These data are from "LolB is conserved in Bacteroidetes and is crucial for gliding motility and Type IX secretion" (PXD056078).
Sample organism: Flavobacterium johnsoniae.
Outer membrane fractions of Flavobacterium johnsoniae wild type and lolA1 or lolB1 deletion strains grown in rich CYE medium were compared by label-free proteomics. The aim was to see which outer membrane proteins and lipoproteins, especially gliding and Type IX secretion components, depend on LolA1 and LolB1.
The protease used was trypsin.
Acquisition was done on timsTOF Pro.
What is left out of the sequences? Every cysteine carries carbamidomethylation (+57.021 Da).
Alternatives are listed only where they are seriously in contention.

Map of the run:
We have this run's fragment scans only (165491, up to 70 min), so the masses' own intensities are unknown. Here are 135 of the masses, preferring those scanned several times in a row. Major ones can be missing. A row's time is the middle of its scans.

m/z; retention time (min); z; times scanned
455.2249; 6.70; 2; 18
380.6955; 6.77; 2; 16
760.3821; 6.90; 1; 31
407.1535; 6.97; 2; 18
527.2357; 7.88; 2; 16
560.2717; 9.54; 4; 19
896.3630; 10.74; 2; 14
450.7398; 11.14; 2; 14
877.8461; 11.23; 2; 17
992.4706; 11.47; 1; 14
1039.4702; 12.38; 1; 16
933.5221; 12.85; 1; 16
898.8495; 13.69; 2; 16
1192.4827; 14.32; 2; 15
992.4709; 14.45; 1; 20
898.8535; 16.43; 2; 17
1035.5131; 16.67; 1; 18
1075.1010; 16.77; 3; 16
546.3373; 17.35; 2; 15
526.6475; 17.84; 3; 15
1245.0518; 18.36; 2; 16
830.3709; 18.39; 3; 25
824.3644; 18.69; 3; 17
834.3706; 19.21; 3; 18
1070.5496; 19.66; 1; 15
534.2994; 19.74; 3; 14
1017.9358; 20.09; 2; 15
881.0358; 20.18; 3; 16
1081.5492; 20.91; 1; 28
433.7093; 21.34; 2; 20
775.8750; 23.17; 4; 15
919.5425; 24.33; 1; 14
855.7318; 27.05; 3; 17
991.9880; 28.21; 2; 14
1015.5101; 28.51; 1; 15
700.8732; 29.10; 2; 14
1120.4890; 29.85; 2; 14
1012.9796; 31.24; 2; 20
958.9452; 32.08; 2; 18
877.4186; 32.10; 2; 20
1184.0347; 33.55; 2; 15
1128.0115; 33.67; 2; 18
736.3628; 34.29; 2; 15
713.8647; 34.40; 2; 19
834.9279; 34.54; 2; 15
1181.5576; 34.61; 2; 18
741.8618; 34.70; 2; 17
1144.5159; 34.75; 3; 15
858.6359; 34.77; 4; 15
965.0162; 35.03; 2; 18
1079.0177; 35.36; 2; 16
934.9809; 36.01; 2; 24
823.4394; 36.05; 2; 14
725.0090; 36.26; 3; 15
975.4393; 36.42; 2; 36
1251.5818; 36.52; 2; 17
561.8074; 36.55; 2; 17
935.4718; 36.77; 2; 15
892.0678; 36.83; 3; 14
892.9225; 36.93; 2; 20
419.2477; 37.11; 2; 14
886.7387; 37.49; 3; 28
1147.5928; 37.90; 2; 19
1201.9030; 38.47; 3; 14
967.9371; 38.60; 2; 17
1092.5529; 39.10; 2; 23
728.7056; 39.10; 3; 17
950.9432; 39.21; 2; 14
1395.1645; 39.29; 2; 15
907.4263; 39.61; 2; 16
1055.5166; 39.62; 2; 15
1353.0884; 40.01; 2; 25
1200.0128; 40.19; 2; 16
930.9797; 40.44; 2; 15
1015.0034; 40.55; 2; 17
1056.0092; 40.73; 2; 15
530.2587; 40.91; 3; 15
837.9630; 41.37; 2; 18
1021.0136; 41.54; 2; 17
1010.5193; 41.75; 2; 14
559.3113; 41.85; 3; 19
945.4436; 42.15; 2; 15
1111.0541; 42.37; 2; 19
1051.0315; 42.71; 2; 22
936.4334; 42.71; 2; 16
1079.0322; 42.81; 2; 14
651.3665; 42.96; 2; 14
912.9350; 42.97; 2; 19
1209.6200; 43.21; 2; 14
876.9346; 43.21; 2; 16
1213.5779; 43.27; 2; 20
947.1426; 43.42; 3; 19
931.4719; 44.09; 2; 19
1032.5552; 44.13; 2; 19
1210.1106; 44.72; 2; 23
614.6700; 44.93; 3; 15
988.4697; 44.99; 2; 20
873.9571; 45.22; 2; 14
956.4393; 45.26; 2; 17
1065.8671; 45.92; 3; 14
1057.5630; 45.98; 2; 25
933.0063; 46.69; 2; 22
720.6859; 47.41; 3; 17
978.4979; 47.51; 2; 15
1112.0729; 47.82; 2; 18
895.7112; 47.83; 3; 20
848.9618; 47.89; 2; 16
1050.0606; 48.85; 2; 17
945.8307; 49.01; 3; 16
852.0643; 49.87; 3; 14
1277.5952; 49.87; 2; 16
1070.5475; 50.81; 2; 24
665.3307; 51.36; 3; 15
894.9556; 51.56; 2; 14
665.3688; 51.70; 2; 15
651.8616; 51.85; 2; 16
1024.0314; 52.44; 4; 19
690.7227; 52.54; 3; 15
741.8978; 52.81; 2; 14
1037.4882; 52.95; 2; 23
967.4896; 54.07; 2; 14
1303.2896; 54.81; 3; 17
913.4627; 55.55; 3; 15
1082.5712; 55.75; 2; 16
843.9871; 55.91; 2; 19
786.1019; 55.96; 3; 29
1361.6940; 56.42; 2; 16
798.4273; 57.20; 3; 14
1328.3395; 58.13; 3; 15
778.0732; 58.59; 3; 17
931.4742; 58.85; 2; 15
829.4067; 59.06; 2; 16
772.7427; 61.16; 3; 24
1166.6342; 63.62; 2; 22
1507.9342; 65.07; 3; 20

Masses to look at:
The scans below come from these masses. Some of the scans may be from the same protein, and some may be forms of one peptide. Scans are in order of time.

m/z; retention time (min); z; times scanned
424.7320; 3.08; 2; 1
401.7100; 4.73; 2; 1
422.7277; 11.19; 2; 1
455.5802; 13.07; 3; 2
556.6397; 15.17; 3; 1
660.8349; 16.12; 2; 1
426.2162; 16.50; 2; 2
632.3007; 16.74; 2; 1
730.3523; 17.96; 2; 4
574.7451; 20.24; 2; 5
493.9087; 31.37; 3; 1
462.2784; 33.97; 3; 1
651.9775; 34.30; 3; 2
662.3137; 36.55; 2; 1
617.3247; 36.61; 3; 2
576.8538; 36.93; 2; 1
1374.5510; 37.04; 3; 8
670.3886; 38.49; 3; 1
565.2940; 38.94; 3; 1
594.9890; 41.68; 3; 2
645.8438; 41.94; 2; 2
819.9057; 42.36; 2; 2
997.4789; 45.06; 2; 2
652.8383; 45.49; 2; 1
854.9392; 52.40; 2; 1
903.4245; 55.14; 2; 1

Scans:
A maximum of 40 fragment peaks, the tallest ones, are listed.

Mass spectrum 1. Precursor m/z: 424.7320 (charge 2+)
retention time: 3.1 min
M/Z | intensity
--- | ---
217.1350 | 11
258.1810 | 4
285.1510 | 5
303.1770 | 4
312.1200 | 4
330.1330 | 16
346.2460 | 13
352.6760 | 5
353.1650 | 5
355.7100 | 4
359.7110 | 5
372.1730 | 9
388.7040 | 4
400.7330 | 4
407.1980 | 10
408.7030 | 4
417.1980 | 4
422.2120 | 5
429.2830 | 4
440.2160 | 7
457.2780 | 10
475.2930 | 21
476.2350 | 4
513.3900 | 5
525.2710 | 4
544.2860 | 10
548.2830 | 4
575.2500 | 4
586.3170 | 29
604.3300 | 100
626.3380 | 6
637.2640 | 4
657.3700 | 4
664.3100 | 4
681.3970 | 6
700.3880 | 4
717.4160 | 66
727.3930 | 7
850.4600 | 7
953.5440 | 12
Fragment assignments: {"y3": 346.2460, "y4": 475.2930, "y5": 604.3300, "y6": 717.4160, "y2-NH3": 258.1810, "y4-H2O": 457.2780, "y5-H2O": 586.3170, "y6-NH3": 700.3880, "a2": 217.1350}
Proposed sequence: MIEEAKK
How sure: very high, 98%
From: L-Ala-D/L-amino acid epimerase (Fjoh_2168, A5FHW9)

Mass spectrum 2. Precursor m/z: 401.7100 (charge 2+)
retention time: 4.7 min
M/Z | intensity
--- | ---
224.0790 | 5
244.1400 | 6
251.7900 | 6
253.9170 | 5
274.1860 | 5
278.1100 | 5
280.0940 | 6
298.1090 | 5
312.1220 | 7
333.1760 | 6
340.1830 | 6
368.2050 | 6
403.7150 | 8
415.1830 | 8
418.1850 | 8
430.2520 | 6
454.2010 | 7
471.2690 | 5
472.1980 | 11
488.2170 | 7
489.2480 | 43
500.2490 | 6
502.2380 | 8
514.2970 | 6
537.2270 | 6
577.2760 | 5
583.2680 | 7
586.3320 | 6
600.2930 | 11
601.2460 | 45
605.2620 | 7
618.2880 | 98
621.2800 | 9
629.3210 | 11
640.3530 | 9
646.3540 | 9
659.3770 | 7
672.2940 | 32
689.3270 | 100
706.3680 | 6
Fragment assignments: {"y4": 489.2480, "y5": 618.2880, "y6": 689.3270, "y5-NH3": 601.2460, "y6-NH3": 672.2940}
Proposed sequence: LAENAER
How sure: low, 45%
Other possibilities: none of these - low, 55%
From: ornithine aminotransferase (Fjoh_4657, A5FAX1), if the peptide is right

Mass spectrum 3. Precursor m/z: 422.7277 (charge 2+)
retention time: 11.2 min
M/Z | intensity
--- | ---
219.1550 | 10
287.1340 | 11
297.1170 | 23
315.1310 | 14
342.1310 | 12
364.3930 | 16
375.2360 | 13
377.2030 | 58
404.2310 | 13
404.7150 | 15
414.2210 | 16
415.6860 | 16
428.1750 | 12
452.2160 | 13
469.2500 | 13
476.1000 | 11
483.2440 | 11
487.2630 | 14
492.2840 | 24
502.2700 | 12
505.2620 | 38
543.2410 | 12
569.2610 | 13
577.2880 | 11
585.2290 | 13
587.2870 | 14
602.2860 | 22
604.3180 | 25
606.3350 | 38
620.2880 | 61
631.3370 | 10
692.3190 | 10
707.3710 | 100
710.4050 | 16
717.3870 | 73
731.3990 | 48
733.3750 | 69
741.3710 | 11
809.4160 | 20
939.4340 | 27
Fragment assignments: {"y4": 492.2840, "y5": 606.3350, "y6": 707.3710, "y3-NH3": 404.2310}
Proposed sequence: HTNAVFR
How sure: low, 60%
Other possibilities: none of these - low, 40%
From: L-Ala-D/L-amino acid epimerase (Fjoh_2168, A5FHW9), if the peptide is right

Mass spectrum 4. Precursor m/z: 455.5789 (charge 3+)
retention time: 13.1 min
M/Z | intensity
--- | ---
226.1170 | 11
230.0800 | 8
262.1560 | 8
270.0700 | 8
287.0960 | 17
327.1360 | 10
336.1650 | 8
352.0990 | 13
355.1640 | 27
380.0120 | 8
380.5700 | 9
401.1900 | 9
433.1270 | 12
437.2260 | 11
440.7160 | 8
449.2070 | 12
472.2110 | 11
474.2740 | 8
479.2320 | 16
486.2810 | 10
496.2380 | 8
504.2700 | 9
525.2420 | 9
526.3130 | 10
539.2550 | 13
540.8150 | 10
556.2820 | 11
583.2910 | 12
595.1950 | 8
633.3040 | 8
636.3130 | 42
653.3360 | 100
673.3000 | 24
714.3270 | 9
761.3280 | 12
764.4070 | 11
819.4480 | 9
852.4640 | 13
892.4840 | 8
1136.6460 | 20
Fragment assignments: {"y5": 556.2820, "y6": 653.3360, "y8": 852.4640, "b2": 230.0800, "b3": 287.0960, "y4-H2O": 437.2260, "y5-NH3": 539.2550, "y6-NH3": 636.3130, "y7-NH3": 764.4070, "y9-H2O++": 474.2740, "b3-NH3": 270.0700, "b5-NH3": 496.2380, "b9-H2O": 892.4840, "int. PTH": 336.1650}
Proposed sequence: DNGLLAKPTHGNK
How sure: high, 90%
From: ornithine aminotransferase (Fjoh_4657, A5FAX1)

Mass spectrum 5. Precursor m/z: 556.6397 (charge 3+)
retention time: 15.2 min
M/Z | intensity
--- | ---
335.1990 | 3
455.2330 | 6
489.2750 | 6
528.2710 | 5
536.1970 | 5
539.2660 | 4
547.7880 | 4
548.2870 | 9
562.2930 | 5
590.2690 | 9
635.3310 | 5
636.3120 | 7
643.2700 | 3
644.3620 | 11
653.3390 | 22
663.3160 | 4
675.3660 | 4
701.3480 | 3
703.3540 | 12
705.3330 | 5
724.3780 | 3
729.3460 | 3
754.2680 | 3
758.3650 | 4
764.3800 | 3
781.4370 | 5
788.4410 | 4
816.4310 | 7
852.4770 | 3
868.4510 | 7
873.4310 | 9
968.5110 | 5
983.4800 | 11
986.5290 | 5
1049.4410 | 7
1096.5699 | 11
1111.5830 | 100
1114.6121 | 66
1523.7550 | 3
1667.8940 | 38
Compared with scan 4, the neutral mass is about 303.18 Da heavier. Recurring here: scan 4's y6 and y8. Moved by the same mass: scan 4's b3 to 590.2690 (b5 here).
Fragment assignments: {"y4": 455.2330, "y6": 653.3390, "y7": 781.4370, "y8": 852.4770, "b5": 590.2690, "b6": 703.3540, "b7": 816.4310, "y5-NH3": 539.2660, "y6-H2O": 635.3310, "y6-NH3": 636.3120, "a7": 788.4410, "p": 1667.8940}
Proposed sequence: FRDNGLLAKPTHGNK
How sure: high, 90%
From: ornithine aminotransferase (Fjoh_4657, A5FAX1)

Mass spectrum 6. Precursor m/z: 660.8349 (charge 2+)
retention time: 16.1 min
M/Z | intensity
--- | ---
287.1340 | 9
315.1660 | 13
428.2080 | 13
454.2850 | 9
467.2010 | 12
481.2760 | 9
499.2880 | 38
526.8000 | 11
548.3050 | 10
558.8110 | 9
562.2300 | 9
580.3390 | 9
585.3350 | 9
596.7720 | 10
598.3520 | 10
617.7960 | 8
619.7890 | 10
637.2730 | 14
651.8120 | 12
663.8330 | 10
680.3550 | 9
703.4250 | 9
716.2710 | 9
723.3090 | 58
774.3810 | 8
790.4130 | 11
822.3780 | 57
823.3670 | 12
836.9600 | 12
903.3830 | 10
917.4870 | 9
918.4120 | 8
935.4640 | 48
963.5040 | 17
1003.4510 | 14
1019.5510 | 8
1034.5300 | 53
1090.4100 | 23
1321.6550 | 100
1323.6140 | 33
Fragment assignments: {"y6": 723.3090, "y7": 822.3780, "y8": 935.4640, "y9": 1034.5300, "b3": 287.1340, "b5": 499.2880, "b6": 598.3520, "b5-H2O": 481.2760, "int. SQV": 315.1660}
Proposed sequence: ASQVLVSCSQNK
How sure: high, 90%
From: histidine kinase (SAMN05444388_11182, A0A1M5TDG4)

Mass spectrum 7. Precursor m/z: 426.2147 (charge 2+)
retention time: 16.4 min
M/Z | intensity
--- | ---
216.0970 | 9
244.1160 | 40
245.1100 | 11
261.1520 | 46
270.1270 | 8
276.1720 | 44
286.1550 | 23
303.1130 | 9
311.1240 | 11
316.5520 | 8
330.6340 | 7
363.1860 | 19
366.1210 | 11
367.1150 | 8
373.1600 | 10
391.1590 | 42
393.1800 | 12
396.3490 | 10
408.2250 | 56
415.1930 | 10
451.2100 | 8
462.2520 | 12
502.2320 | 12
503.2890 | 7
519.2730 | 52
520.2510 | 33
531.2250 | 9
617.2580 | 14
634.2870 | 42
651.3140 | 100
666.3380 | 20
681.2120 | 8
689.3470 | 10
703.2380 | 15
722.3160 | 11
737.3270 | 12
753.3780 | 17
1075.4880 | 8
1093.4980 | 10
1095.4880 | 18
Fragment assignments: {"y2": 261.1520, "y3": 408.2250, "y5": 651.3140, "y5-NH3": 634.2870, "int. NEF": 391.1590}
Proposed sequence: SLNEFKN
How sure: low, 45%
Other possibilities: none of these - low, 55%
From: ornithine aminotransferase (Fjoh_4657, A5FAX1), if the peptide is right

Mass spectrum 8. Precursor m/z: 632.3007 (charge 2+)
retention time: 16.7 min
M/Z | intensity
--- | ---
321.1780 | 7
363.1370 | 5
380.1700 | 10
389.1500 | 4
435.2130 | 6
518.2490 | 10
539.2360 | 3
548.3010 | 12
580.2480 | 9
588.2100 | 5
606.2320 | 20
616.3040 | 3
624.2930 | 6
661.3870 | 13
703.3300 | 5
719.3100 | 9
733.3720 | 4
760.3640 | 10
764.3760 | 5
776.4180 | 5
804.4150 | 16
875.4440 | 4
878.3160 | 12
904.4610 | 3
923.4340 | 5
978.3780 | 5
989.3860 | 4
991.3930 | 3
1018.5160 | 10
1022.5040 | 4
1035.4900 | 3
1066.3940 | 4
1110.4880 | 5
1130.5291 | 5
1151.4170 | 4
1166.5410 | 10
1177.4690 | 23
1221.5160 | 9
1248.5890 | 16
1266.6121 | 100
Fragment assignments: {"y7": 733.3720, "y8": 804.4150, "y9": 875.4440, "y10": 1035.4900, "y10++": 518.2490, "b3": 389.1500}
Proposed sequence: DLCAANSNAVTK
How sure: high, 90%
From: histidine kinase (SAMN05444388_11182, A0A1M5TDG4)

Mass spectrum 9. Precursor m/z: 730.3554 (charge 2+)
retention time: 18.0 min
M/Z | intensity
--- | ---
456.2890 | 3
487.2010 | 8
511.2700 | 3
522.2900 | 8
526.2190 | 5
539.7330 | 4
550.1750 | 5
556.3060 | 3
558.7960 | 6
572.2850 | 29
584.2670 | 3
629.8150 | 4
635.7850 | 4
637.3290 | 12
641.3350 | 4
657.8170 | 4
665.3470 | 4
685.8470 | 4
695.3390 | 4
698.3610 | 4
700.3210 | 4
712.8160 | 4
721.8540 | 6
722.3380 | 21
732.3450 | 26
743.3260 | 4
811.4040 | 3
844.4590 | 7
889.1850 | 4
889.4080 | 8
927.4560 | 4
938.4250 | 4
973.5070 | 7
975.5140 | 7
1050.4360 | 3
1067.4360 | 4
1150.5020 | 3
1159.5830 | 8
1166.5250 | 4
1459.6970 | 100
Fragment assignments: {"y4": 522.2900, "y7": 844.4590, "y8": 973.5070, "y9": 1159.5830, "y10++": 637.3290, "b4": 487.2010, "b8": 938.4250, "b9": 1067.4360, "b10": 1166.5250, "b9-NH3": 1050.4360, "p": 1459.6970}
Proposed sequence: ADNWEGHKEVFK
How sure: very high, 99%
From: L-Ala-D/L-amino acid epimerase (Fjoh_2168, A5FHW9)

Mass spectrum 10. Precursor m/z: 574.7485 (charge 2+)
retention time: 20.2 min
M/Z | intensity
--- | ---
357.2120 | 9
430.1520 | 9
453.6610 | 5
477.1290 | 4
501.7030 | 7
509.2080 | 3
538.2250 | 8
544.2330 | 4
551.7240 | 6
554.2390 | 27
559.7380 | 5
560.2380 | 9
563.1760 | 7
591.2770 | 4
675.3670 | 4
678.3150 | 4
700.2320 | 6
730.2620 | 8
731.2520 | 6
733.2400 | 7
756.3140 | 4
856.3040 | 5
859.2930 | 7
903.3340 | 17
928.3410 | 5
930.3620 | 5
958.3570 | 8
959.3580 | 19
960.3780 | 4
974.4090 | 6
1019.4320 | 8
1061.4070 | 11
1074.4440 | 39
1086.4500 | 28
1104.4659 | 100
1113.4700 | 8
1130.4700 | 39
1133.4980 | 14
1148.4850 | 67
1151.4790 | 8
Fragment assignments: nothing assigned
Proposed sequence: none found

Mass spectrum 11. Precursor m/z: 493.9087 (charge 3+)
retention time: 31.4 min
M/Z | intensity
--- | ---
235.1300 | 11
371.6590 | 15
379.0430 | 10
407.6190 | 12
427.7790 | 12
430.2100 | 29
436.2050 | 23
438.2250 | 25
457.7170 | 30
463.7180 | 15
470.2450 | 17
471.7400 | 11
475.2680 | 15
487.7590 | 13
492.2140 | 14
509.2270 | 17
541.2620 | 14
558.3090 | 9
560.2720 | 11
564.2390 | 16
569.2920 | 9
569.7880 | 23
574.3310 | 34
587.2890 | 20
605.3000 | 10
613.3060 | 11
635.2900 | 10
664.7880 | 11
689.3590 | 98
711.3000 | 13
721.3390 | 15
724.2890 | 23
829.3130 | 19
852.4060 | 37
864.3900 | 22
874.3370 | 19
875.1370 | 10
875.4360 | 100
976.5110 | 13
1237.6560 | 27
Fragment assignments: {"y4": 475.2680, "y5": 574.3310, "y6": 689.3590, "y7": 875.4360, "y7++": 438.2250, "y8++": 487.7590, "y9++": 569.2920, "b6": 605.3000, "y9-H2O++": 560.2720, "b6-H2O": 587.2890}
Proposed sequence: GEGVYVWDVDGKR
How sure: very high, 99%
From: ornithine aminotransferase (Fjoh_4657, A5FAX1)

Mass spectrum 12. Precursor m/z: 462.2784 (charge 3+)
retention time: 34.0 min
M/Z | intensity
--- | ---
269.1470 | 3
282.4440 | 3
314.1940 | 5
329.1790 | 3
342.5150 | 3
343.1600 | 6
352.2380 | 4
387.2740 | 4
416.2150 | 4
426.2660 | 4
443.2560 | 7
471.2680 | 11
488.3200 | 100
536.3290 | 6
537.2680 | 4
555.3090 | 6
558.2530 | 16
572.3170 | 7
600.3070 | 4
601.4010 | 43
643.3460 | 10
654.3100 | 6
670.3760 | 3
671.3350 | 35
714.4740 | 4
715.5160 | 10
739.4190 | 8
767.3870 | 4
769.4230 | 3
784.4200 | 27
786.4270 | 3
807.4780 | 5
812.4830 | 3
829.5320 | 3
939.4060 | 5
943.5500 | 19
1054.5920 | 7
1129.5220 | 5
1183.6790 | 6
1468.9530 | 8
Fragment assignments: {"y3": 387.2740, "y4": 488.3200, "y5": 601.4010, "y6": 714.4740, "y8": 943.5500, "y9++": 536.3290, "b6": 671.3350, "b7": 784.4200, "y7-NH3": 812.4830, "y10-NH3": 1183.6790, "b6-NH3": 654.3100, "b7-NH3": 767.3870, "int. AEK": 329.1790, "int. NDL": 343.1600}
Proposed sequence: IAEKNDLITLVR
How sure: very high, 99%
From: ornithine aminotransferase (Fjoh_4657, A5FAX1)

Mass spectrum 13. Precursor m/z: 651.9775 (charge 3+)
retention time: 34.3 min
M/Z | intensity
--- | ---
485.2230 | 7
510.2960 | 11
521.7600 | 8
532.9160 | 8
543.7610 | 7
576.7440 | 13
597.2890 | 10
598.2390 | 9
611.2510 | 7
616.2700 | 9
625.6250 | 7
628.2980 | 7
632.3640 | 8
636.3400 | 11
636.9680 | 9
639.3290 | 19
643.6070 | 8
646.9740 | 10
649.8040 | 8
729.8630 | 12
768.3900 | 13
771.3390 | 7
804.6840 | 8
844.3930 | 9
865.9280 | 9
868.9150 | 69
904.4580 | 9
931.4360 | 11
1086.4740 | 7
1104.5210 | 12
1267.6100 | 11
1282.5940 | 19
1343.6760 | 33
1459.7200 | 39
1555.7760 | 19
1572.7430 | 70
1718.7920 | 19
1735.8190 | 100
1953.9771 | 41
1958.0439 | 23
Fragment assignments: {"y4": 510.2960, "y5": 639.3290, "y6": 768.3900, "y7": 931.4360, "y11": 1343.6760, "y12++": 729.8630, "y13": 1572.7430, "y14": 1735.8190, "y15+++": 628.2980, "b5": 611.2510, "y14-NH3": 1718.7920}
Proposed sequence: AFYNDKLGNYEEYVTK
How sure: very high, 99%
From: ornithine aminotransferase (Fjoh_4657, A5FAX1)

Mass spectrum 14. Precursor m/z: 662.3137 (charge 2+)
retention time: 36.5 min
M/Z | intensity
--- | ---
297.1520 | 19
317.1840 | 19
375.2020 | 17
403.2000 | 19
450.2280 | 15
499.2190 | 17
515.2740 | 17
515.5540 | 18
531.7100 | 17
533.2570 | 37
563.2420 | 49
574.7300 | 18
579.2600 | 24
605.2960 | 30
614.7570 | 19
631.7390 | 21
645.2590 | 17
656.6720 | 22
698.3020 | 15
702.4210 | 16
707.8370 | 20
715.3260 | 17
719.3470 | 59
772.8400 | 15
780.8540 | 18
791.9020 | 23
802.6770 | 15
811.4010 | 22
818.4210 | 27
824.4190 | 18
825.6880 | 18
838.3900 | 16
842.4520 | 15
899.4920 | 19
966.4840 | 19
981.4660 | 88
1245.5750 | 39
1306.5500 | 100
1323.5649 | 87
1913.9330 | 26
Against scan 11, this peptide measures about 156.09 Da lighter. The peaks in common include that scan's b6. Moved by the same mass: scan 11's y6 to 533.2570 (y5 here), y7 to 719.3470 (y6 here).
Fragment assignments: {"y5": 533.2570, "y6": 719.3470, "y8": 981.4660, "b6": 605.2960}
Proposed sequence: GEGVYVWDVDGK
How sure: high, 90%
From: ornithine aminotransferase (Fjoh_4657, A5FAX1)

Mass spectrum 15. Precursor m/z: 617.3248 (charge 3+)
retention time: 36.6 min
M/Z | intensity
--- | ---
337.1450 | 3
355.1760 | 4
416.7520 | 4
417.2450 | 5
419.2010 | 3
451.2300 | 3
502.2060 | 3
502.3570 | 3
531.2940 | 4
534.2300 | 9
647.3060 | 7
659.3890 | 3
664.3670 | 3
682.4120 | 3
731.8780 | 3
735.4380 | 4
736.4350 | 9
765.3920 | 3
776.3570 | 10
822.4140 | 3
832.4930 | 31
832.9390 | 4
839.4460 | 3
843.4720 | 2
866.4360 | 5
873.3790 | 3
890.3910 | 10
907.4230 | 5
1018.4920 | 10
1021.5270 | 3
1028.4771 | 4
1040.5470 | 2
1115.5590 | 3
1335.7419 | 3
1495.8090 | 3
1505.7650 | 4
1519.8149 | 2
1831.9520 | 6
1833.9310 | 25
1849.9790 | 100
Fragment assignments: {"y7": 735.4380, "y8": 832.4930, "y8++": 416.7520, "b3": 419.2010, "b4": 534.2300, "b5": 647.3060, "b6": 776.3570, "b7": 890.3910, "b8": 1018.4920, "b9": 1115.5590, "y14-NH3++": 765.3920, "b7-NH3": 873.3790, "p": 1849.9790}
Proposed sequence: RFDDIENKPAGLFSIK
How sure: high, 90%
From: Inorganic pyrophosphatase (ppa, A0A1M5GLT1)

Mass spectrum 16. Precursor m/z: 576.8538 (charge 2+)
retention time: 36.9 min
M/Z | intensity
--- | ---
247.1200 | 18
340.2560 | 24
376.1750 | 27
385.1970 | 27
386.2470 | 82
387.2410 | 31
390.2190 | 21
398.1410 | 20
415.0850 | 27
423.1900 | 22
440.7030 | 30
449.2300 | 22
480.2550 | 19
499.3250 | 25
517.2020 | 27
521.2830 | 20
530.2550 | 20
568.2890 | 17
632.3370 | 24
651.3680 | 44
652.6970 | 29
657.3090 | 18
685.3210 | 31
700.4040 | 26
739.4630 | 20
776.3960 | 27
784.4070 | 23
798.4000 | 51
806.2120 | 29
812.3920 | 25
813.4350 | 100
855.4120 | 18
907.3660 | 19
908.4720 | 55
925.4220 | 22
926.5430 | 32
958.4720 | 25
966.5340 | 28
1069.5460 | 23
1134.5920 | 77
Fragment assignments: {"y4": 386.2470, "y5": 499.3250, "y8": 813.4350, "y9": 926.5430, "b3": 340.2560}
Proposed sequence: LLINEAIPAAK
How sure: high, 90%
From: histidine kinase (SAMN05444388_11182, A0A1M5TDG4)

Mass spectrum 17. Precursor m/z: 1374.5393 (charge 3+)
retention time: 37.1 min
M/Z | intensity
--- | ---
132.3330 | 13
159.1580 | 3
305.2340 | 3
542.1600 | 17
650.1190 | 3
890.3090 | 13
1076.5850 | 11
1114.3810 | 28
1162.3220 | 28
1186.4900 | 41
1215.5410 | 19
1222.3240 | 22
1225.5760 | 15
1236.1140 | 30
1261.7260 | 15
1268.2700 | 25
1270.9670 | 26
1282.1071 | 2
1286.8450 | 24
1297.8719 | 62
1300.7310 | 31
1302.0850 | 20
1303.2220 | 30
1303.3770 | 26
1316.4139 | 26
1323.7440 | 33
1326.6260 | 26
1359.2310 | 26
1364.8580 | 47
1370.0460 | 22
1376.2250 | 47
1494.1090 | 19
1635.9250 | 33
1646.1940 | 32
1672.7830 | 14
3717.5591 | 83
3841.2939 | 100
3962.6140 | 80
Fragment assignments: nothing assigned
Proposed sequence: unidentified

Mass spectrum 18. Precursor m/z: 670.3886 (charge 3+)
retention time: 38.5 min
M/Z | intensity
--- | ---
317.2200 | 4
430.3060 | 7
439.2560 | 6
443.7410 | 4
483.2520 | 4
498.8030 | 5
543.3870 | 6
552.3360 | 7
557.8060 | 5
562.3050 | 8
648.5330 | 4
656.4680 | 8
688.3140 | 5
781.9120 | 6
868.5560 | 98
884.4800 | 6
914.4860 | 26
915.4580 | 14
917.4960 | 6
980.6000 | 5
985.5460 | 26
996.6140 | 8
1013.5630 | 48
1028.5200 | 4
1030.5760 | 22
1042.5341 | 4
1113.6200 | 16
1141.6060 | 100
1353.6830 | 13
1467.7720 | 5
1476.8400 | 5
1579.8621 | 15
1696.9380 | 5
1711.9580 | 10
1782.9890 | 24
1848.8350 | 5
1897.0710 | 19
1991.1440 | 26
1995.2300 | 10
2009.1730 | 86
Fragment assignments: {"y3": 317.2200, "y4": 430.3060, "y5": 543.3870, "y6": 656.4680, "y8": 868.5560, "y9": 996.6140, "y9++": 498.8030, "y15": 1711.9580, "y16": 1782.9890, "b8": 914.4860, "b9": 1013.5630, "b10": 1141.6060, "b12": 1353.6830, "b14": 1579.8621, "b10-H2O++": 562.3050, "b14-NH3++": 781.9120, "a10": 1113.6200, "int. PDIL": 439.2560, "int. PDILI": 552.3360}
Proposed sequence: LLAVHHENVQPDILILGK
How sure: very high, 99%
From: ornithine aminotransferase (Fjoh_4657, A5FAX1)

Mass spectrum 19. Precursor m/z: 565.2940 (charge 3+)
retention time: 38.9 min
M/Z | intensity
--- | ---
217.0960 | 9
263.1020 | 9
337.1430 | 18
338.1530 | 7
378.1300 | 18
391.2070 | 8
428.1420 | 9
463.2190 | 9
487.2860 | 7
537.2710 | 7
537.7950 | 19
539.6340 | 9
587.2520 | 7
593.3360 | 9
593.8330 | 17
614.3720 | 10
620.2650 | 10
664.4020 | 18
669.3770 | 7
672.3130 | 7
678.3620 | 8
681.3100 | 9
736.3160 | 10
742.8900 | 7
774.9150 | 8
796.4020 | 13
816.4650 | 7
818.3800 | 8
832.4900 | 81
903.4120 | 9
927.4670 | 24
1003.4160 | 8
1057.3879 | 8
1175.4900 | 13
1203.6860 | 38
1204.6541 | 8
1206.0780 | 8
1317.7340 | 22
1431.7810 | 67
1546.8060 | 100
Compared with scan 15, the neutral mass is about 156.09 Da lighter. Shared peaks include that scan's y8. Moved by the same mass: scan 15's b3 to 263.1020 (b2 here), b4 to 378.1300 (b3 here).
Fragment assignments: {"y6": 664.4020, "y8": 832.4900, "y13": 1431.7810, "y14": 1546.8060, "b2": 263.1020, "b3": 378.1300, "y11-H2O++": 593.3360}
Proposed sequence: FDDIENKPAGLFSIK
How sure: very high, 99%
From: Inorganic pyrophosphatase (ppa, A0A1M5GLT1)

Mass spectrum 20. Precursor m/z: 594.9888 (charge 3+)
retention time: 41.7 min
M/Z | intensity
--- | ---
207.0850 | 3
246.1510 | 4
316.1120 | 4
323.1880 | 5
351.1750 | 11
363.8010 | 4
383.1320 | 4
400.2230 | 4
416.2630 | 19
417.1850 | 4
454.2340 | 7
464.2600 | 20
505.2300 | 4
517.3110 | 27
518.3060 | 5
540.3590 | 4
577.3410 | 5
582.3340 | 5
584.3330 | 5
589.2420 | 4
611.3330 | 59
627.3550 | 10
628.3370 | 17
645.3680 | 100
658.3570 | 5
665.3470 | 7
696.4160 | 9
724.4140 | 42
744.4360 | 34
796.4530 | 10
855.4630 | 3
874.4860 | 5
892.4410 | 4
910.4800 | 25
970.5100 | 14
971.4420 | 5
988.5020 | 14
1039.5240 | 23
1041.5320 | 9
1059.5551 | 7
Fragment assignments: {"y4": 416.2630, "y5": 517.3110, "y6": 645.3680, "y6++": 323.1880, "y7": 744.4360, "y9": 988.5020, "y10": 1059.5551, "b3": 351.1750, "b4": 464.2600, "b5": 611.3330, "b6": 724.4140, "b8": 910.4800, "b9": 1039.5240, "y6-H2O": 627.3550, "y6-NH3": 628.3370, "y8-H2O": 855.4630, "y10-H2O": 1041.5320, "a6": 696.4160, "int. ADE": 316.1120}
Proposed sequence: HNVLFIADEVQTGIAR
How sure: very high, 99%
From: ornithine aminotransferase (Fjoh_4657, A5FAX1)

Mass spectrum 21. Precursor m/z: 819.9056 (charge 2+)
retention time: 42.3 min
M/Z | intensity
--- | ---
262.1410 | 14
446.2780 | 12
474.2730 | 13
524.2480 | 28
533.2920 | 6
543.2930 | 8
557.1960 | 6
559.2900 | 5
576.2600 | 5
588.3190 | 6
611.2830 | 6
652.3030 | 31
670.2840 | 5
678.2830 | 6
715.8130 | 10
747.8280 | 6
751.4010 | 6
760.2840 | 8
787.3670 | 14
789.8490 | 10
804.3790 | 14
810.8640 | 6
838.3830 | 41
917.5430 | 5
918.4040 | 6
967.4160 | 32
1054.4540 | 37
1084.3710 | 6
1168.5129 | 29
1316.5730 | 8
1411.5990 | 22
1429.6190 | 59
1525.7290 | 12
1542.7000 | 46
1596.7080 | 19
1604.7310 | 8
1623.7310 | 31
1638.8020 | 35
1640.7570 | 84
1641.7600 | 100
Fragment assignments: {"y2": 262.1410, "y5": 533.2920, "y9": 917.5430, "b8-H2O": 918.4040, "p": 1638.8020}
Proposed sequence: NPMTDYTIGIASIDK
How sure: low, 60%
Other possibilities: none of these - low, 40%
From: L-Ala-D/L-amino acid epimerase (Fjoh_2168, A5FHW9), if the peptide is right

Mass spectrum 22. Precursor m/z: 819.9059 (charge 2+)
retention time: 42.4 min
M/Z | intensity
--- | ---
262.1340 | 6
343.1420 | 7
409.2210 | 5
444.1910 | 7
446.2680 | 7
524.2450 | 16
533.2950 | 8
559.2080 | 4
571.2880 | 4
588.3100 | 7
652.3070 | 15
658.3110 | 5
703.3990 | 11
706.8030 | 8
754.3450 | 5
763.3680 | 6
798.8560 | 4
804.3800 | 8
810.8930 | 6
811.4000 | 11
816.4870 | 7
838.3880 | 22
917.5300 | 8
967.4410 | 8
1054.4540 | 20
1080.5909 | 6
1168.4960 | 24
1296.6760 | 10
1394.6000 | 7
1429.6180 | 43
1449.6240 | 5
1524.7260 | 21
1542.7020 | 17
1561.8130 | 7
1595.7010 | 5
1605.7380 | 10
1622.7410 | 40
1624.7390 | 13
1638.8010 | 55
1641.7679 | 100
Fragment assignments: {"y5": 533.2950, "y7": 703.3990, "y8": 816.4870, "y9": 917.5300, "y10": 1080.5909, "y12": 1296.6760, "b3": 343.1420, "b4": 444.1910, "b5": 559.2080, "p-H2O++": 810.8930, "p-NH3++": 811.4000, "p": 1638.8010}
Proposed sequence: NPMTDYTIGIASIDK
How sure: high, 90%
From: L-Ala-D/L-amino acid epimerase (Fjoh_2168, A5FHW9)

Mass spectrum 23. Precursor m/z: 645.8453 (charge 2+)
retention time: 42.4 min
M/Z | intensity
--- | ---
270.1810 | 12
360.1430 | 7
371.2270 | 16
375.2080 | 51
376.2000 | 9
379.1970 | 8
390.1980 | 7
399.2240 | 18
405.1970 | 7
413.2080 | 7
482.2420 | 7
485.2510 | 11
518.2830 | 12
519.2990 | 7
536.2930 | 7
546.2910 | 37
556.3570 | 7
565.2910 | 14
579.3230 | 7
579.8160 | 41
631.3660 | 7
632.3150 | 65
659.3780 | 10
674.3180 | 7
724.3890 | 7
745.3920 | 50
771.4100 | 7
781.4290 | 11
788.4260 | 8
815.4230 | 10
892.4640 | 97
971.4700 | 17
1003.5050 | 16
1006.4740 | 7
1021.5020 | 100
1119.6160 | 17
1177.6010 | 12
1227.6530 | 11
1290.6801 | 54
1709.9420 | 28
Fragment assignments: {"y3": 375.2080, "y5": 632.3150, "y6": 745.3920, "y7": 892.4640, "y8": 1021.5020, "y10": 1177.6010, "b3": 270.1810, "b4": 399.2240, "b5": 546.2910, "b6": 659.3780, "b7": 788.4260, "y8-H2O": 1003.5050, "a4": 371.2270, "p": 1290.6801}
Proposed sequence: LGVEFLEQPMK
How sure: very high, 99%
From: L-Ala-D/L-amino acid epimerase (Fjoh_2168, A5FHW9)

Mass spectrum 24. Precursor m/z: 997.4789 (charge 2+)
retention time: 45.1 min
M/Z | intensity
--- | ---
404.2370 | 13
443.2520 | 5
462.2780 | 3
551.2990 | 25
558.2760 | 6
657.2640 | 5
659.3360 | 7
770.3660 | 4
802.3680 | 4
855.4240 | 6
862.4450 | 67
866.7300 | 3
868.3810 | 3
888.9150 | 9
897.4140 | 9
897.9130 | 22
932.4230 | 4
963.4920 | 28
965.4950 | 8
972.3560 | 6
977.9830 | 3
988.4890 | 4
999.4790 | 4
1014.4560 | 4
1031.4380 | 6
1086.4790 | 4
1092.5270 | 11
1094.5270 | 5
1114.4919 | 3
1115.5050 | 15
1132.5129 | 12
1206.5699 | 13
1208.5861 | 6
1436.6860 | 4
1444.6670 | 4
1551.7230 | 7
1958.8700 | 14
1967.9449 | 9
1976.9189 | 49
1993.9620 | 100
Fragment assignments: {"y3": 404.2370, "y4": 551.2990, "y7": 862.4450, "y8": 963.4920, "y9": 1092.5270, "y10": 1206.5699, "y12": 1436.6860, "y13": 1551.7230, "y15++": 897.4140, "b4": 443.2520, "b5": 558.2760, "b6": 659.3360, "b9": 1031.4380, "b10": 1132.5129, "y15-NH3++": 888.9150, "b7-H2O": 770.3660, "b10-H2O": 1114.4919}
Proposed sequence: SIIEDTENETPDVFWAK
How sure: very high, 99%
From: L-Ala-D/L-amino acid epimerase (Fjoh_2168, A5FHW9)

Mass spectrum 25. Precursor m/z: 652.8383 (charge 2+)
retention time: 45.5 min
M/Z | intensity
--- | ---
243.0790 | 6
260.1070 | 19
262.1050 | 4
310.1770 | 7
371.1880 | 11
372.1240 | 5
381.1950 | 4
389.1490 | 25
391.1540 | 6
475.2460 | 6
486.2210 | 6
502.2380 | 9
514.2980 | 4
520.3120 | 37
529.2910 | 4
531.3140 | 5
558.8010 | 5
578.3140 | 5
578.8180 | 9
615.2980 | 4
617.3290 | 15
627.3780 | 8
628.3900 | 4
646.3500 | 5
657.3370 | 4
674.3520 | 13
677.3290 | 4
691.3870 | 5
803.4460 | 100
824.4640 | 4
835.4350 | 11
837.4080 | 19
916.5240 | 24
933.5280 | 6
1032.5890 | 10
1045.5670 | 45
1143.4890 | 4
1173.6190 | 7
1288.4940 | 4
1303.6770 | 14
Fragment assignments: {"y2": 310.1770, "y4": 520.3120, "y6": 803.4460, "y7": 916.5240, "y8": 1045.5670, "y9": 1173.6190, "b2": 260.1070, "b3": 389.1490, "b4": 502.2380, "y9-H2O++": 578.3140, "b2-NH3": 243.0790, "b3-NH3": 372.1240, "int. PWP": 381.1950, "int. PWPIY": 657.3370}
Proposed sequence: MQELPWPIYK
How sure: very high, 99%
From: L-Ala-D/L-amino acid epimerase (Fjoh_2168, A5FHW9)

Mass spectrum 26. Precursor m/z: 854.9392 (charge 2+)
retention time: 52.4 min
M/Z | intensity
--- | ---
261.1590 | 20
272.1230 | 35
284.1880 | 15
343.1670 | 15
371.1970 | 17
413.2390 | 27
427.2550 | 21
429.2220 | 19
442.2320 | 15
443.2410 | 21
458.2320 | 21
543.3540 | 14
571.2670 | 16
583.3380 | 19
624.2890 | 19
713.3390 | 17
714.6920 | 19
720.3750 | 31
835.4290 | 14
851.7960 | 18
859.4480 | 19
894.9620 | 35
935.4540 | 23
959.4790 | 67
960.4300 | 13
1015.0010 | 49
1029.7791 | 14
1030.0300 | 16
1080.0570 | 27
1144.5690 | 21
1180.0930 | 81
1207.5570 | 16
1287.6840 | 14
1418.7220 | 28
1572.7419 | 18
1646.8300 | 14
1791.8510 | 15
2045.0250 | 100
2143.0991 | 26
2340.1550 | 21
Fragment assignments: {"b3": 272.1230, "b4": 371.1970, "b5": 458.2320, "b9": 935.4540, "b12": 1207.5570}
Proposed sequence: DGVVSYSNLNGTGVTLL
How sure: high, 90%
From: L-Ala-D/L-amino acid epimerase (Fjoh_2168, A5FHW9)

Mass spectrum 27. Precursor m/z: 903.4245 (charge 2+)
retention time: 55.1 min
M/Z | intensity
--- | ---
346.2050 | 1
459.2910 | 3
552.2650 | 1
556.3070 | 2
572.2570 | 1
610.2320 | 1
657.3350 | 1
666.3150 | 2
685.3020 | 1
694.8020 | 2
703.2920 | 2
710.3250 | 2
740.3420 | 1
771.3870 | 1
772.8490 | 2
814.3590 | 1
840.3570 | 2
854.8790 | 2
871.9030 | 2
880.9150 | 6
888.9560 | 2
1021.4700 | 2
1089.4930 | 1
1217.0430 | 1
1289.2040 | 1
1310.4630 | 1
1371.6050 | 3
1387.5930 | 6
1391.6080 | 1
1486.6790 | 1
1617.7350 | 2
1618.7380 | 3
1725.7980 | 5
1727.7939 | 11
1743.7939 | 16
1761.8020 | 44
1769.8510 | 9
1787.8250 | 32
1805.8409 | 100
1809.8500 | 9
Fragment assignments: nothing assigned
Proposed sequence: no confident match

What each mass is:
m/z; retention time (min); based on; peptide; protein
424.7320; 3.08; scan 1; MIEEAKK; Fjoh_2168
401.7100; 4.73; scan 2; LAENAER (only a guess); ornithine aminotransferase (A5FAX1), if the peptide is right
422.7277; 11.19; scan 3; HTNAVFR (uncertain); Fjoh_2168, if the peptide is right
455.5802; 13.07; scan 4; DNGLLAKPTHGNK; ornithine aminotransferase (A5FAX1)
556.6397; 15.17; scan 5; FRDNGLLAKPTHGNK; ornithine aminotransferase (A5FAX1)
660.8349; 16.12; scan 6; ASQVLVSCSQNK; histidine kinase (A0A1M5TDG4)
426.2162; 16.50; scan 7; SLNEFKN (only a guess); ornithine aminotransferase (A5FAX1), if the peptide is right
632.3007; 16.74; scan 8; DLCAANSNAVTK; histidine kinase (A0A1M5TDG4)
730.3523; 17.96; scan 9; ADNWEGHKEVFK; Fjoh_2168
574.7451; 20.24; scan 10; unassigned; -
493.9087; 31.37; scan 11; GEGVYVWDVDGKR; ornithine aminotransferase (A5FAX1)
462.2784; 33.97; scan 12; IAEKNDLITLVR; ornithine aminotransferase (A5FAX1)
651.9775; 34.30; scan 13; AFYNDKLGNYEEYVTK; ornithine aminotransferase (A5FAX1)
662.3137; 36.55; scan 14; GEGVYVWDVDGK; ornithine aminotransferase (A5FAX1)
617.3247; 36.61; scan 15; RFDDIENKPAGLFSIK; ppa
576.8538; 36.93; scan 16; LLINEAIPAAK; histidine kinase (A0A1M5TDG4)
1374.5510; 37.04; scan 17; unassigned; -
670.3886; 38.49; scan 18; LLAVHHENVQPDILILGK; ornithine aminotransferase (A5FAX1)
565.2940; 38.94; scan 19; FDDIENKPAGLFSIK; ppa
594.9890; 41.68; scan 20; HNVLFIADEVQTGIAR; ornithine aminotransferase (A5FAX1)
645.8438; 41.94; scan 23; LGVEFLEQPMK; Fjoh_2168
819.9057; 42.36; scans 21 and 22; NPMTDYTIGIASIDK; Fjoh_2168
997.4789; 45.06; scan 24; SIIEDTENETPDVFWAK; Fjoh_2168
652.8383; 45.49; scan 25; MQELPWPIYK; Fjoh_2168
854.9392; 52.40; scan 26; DGVVSYSNLNGTGVTLL; Fjoh_2168
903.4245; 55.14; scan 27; unassigned; -

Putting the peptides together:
- Scans 1, 9, 22, 23, 24, 25 and 26: 7 peptides of L-Ala-D/L-amino acid epimerase (Fjoh_2168, A5FHW9). These scans cover residues 66-82, 124-138, 143-152, 198-220, 264-270 and 320-336 of its 336 residues. Scans 3 and 21 may belong here too.
- Scans 4, 5, 11, 12, 13, 14, 18 and 20: 8 peptides of ornithine aminotransferase (Fjoh_4657, A5FAX1). These scans cover residues 37-49, 86-101, 229-244, 248-265, 336-347 and 373-387 of its 417 residues. Scans 2 and 7 may belong here too.
- Scans 6, 8 and 16: 3 peptides of histidine kinase (SAMN05444388_11182, A0A1M5TDG4). These scans cover residues 152-162, 544-555 and 592-603 of its 670 residues.
- Scans 15 and 19: 2 peptides of Inorganic pyrophosphatase (ppa, A0A1M5GLT1). These scans cover residues 161-176 of its 176 residues.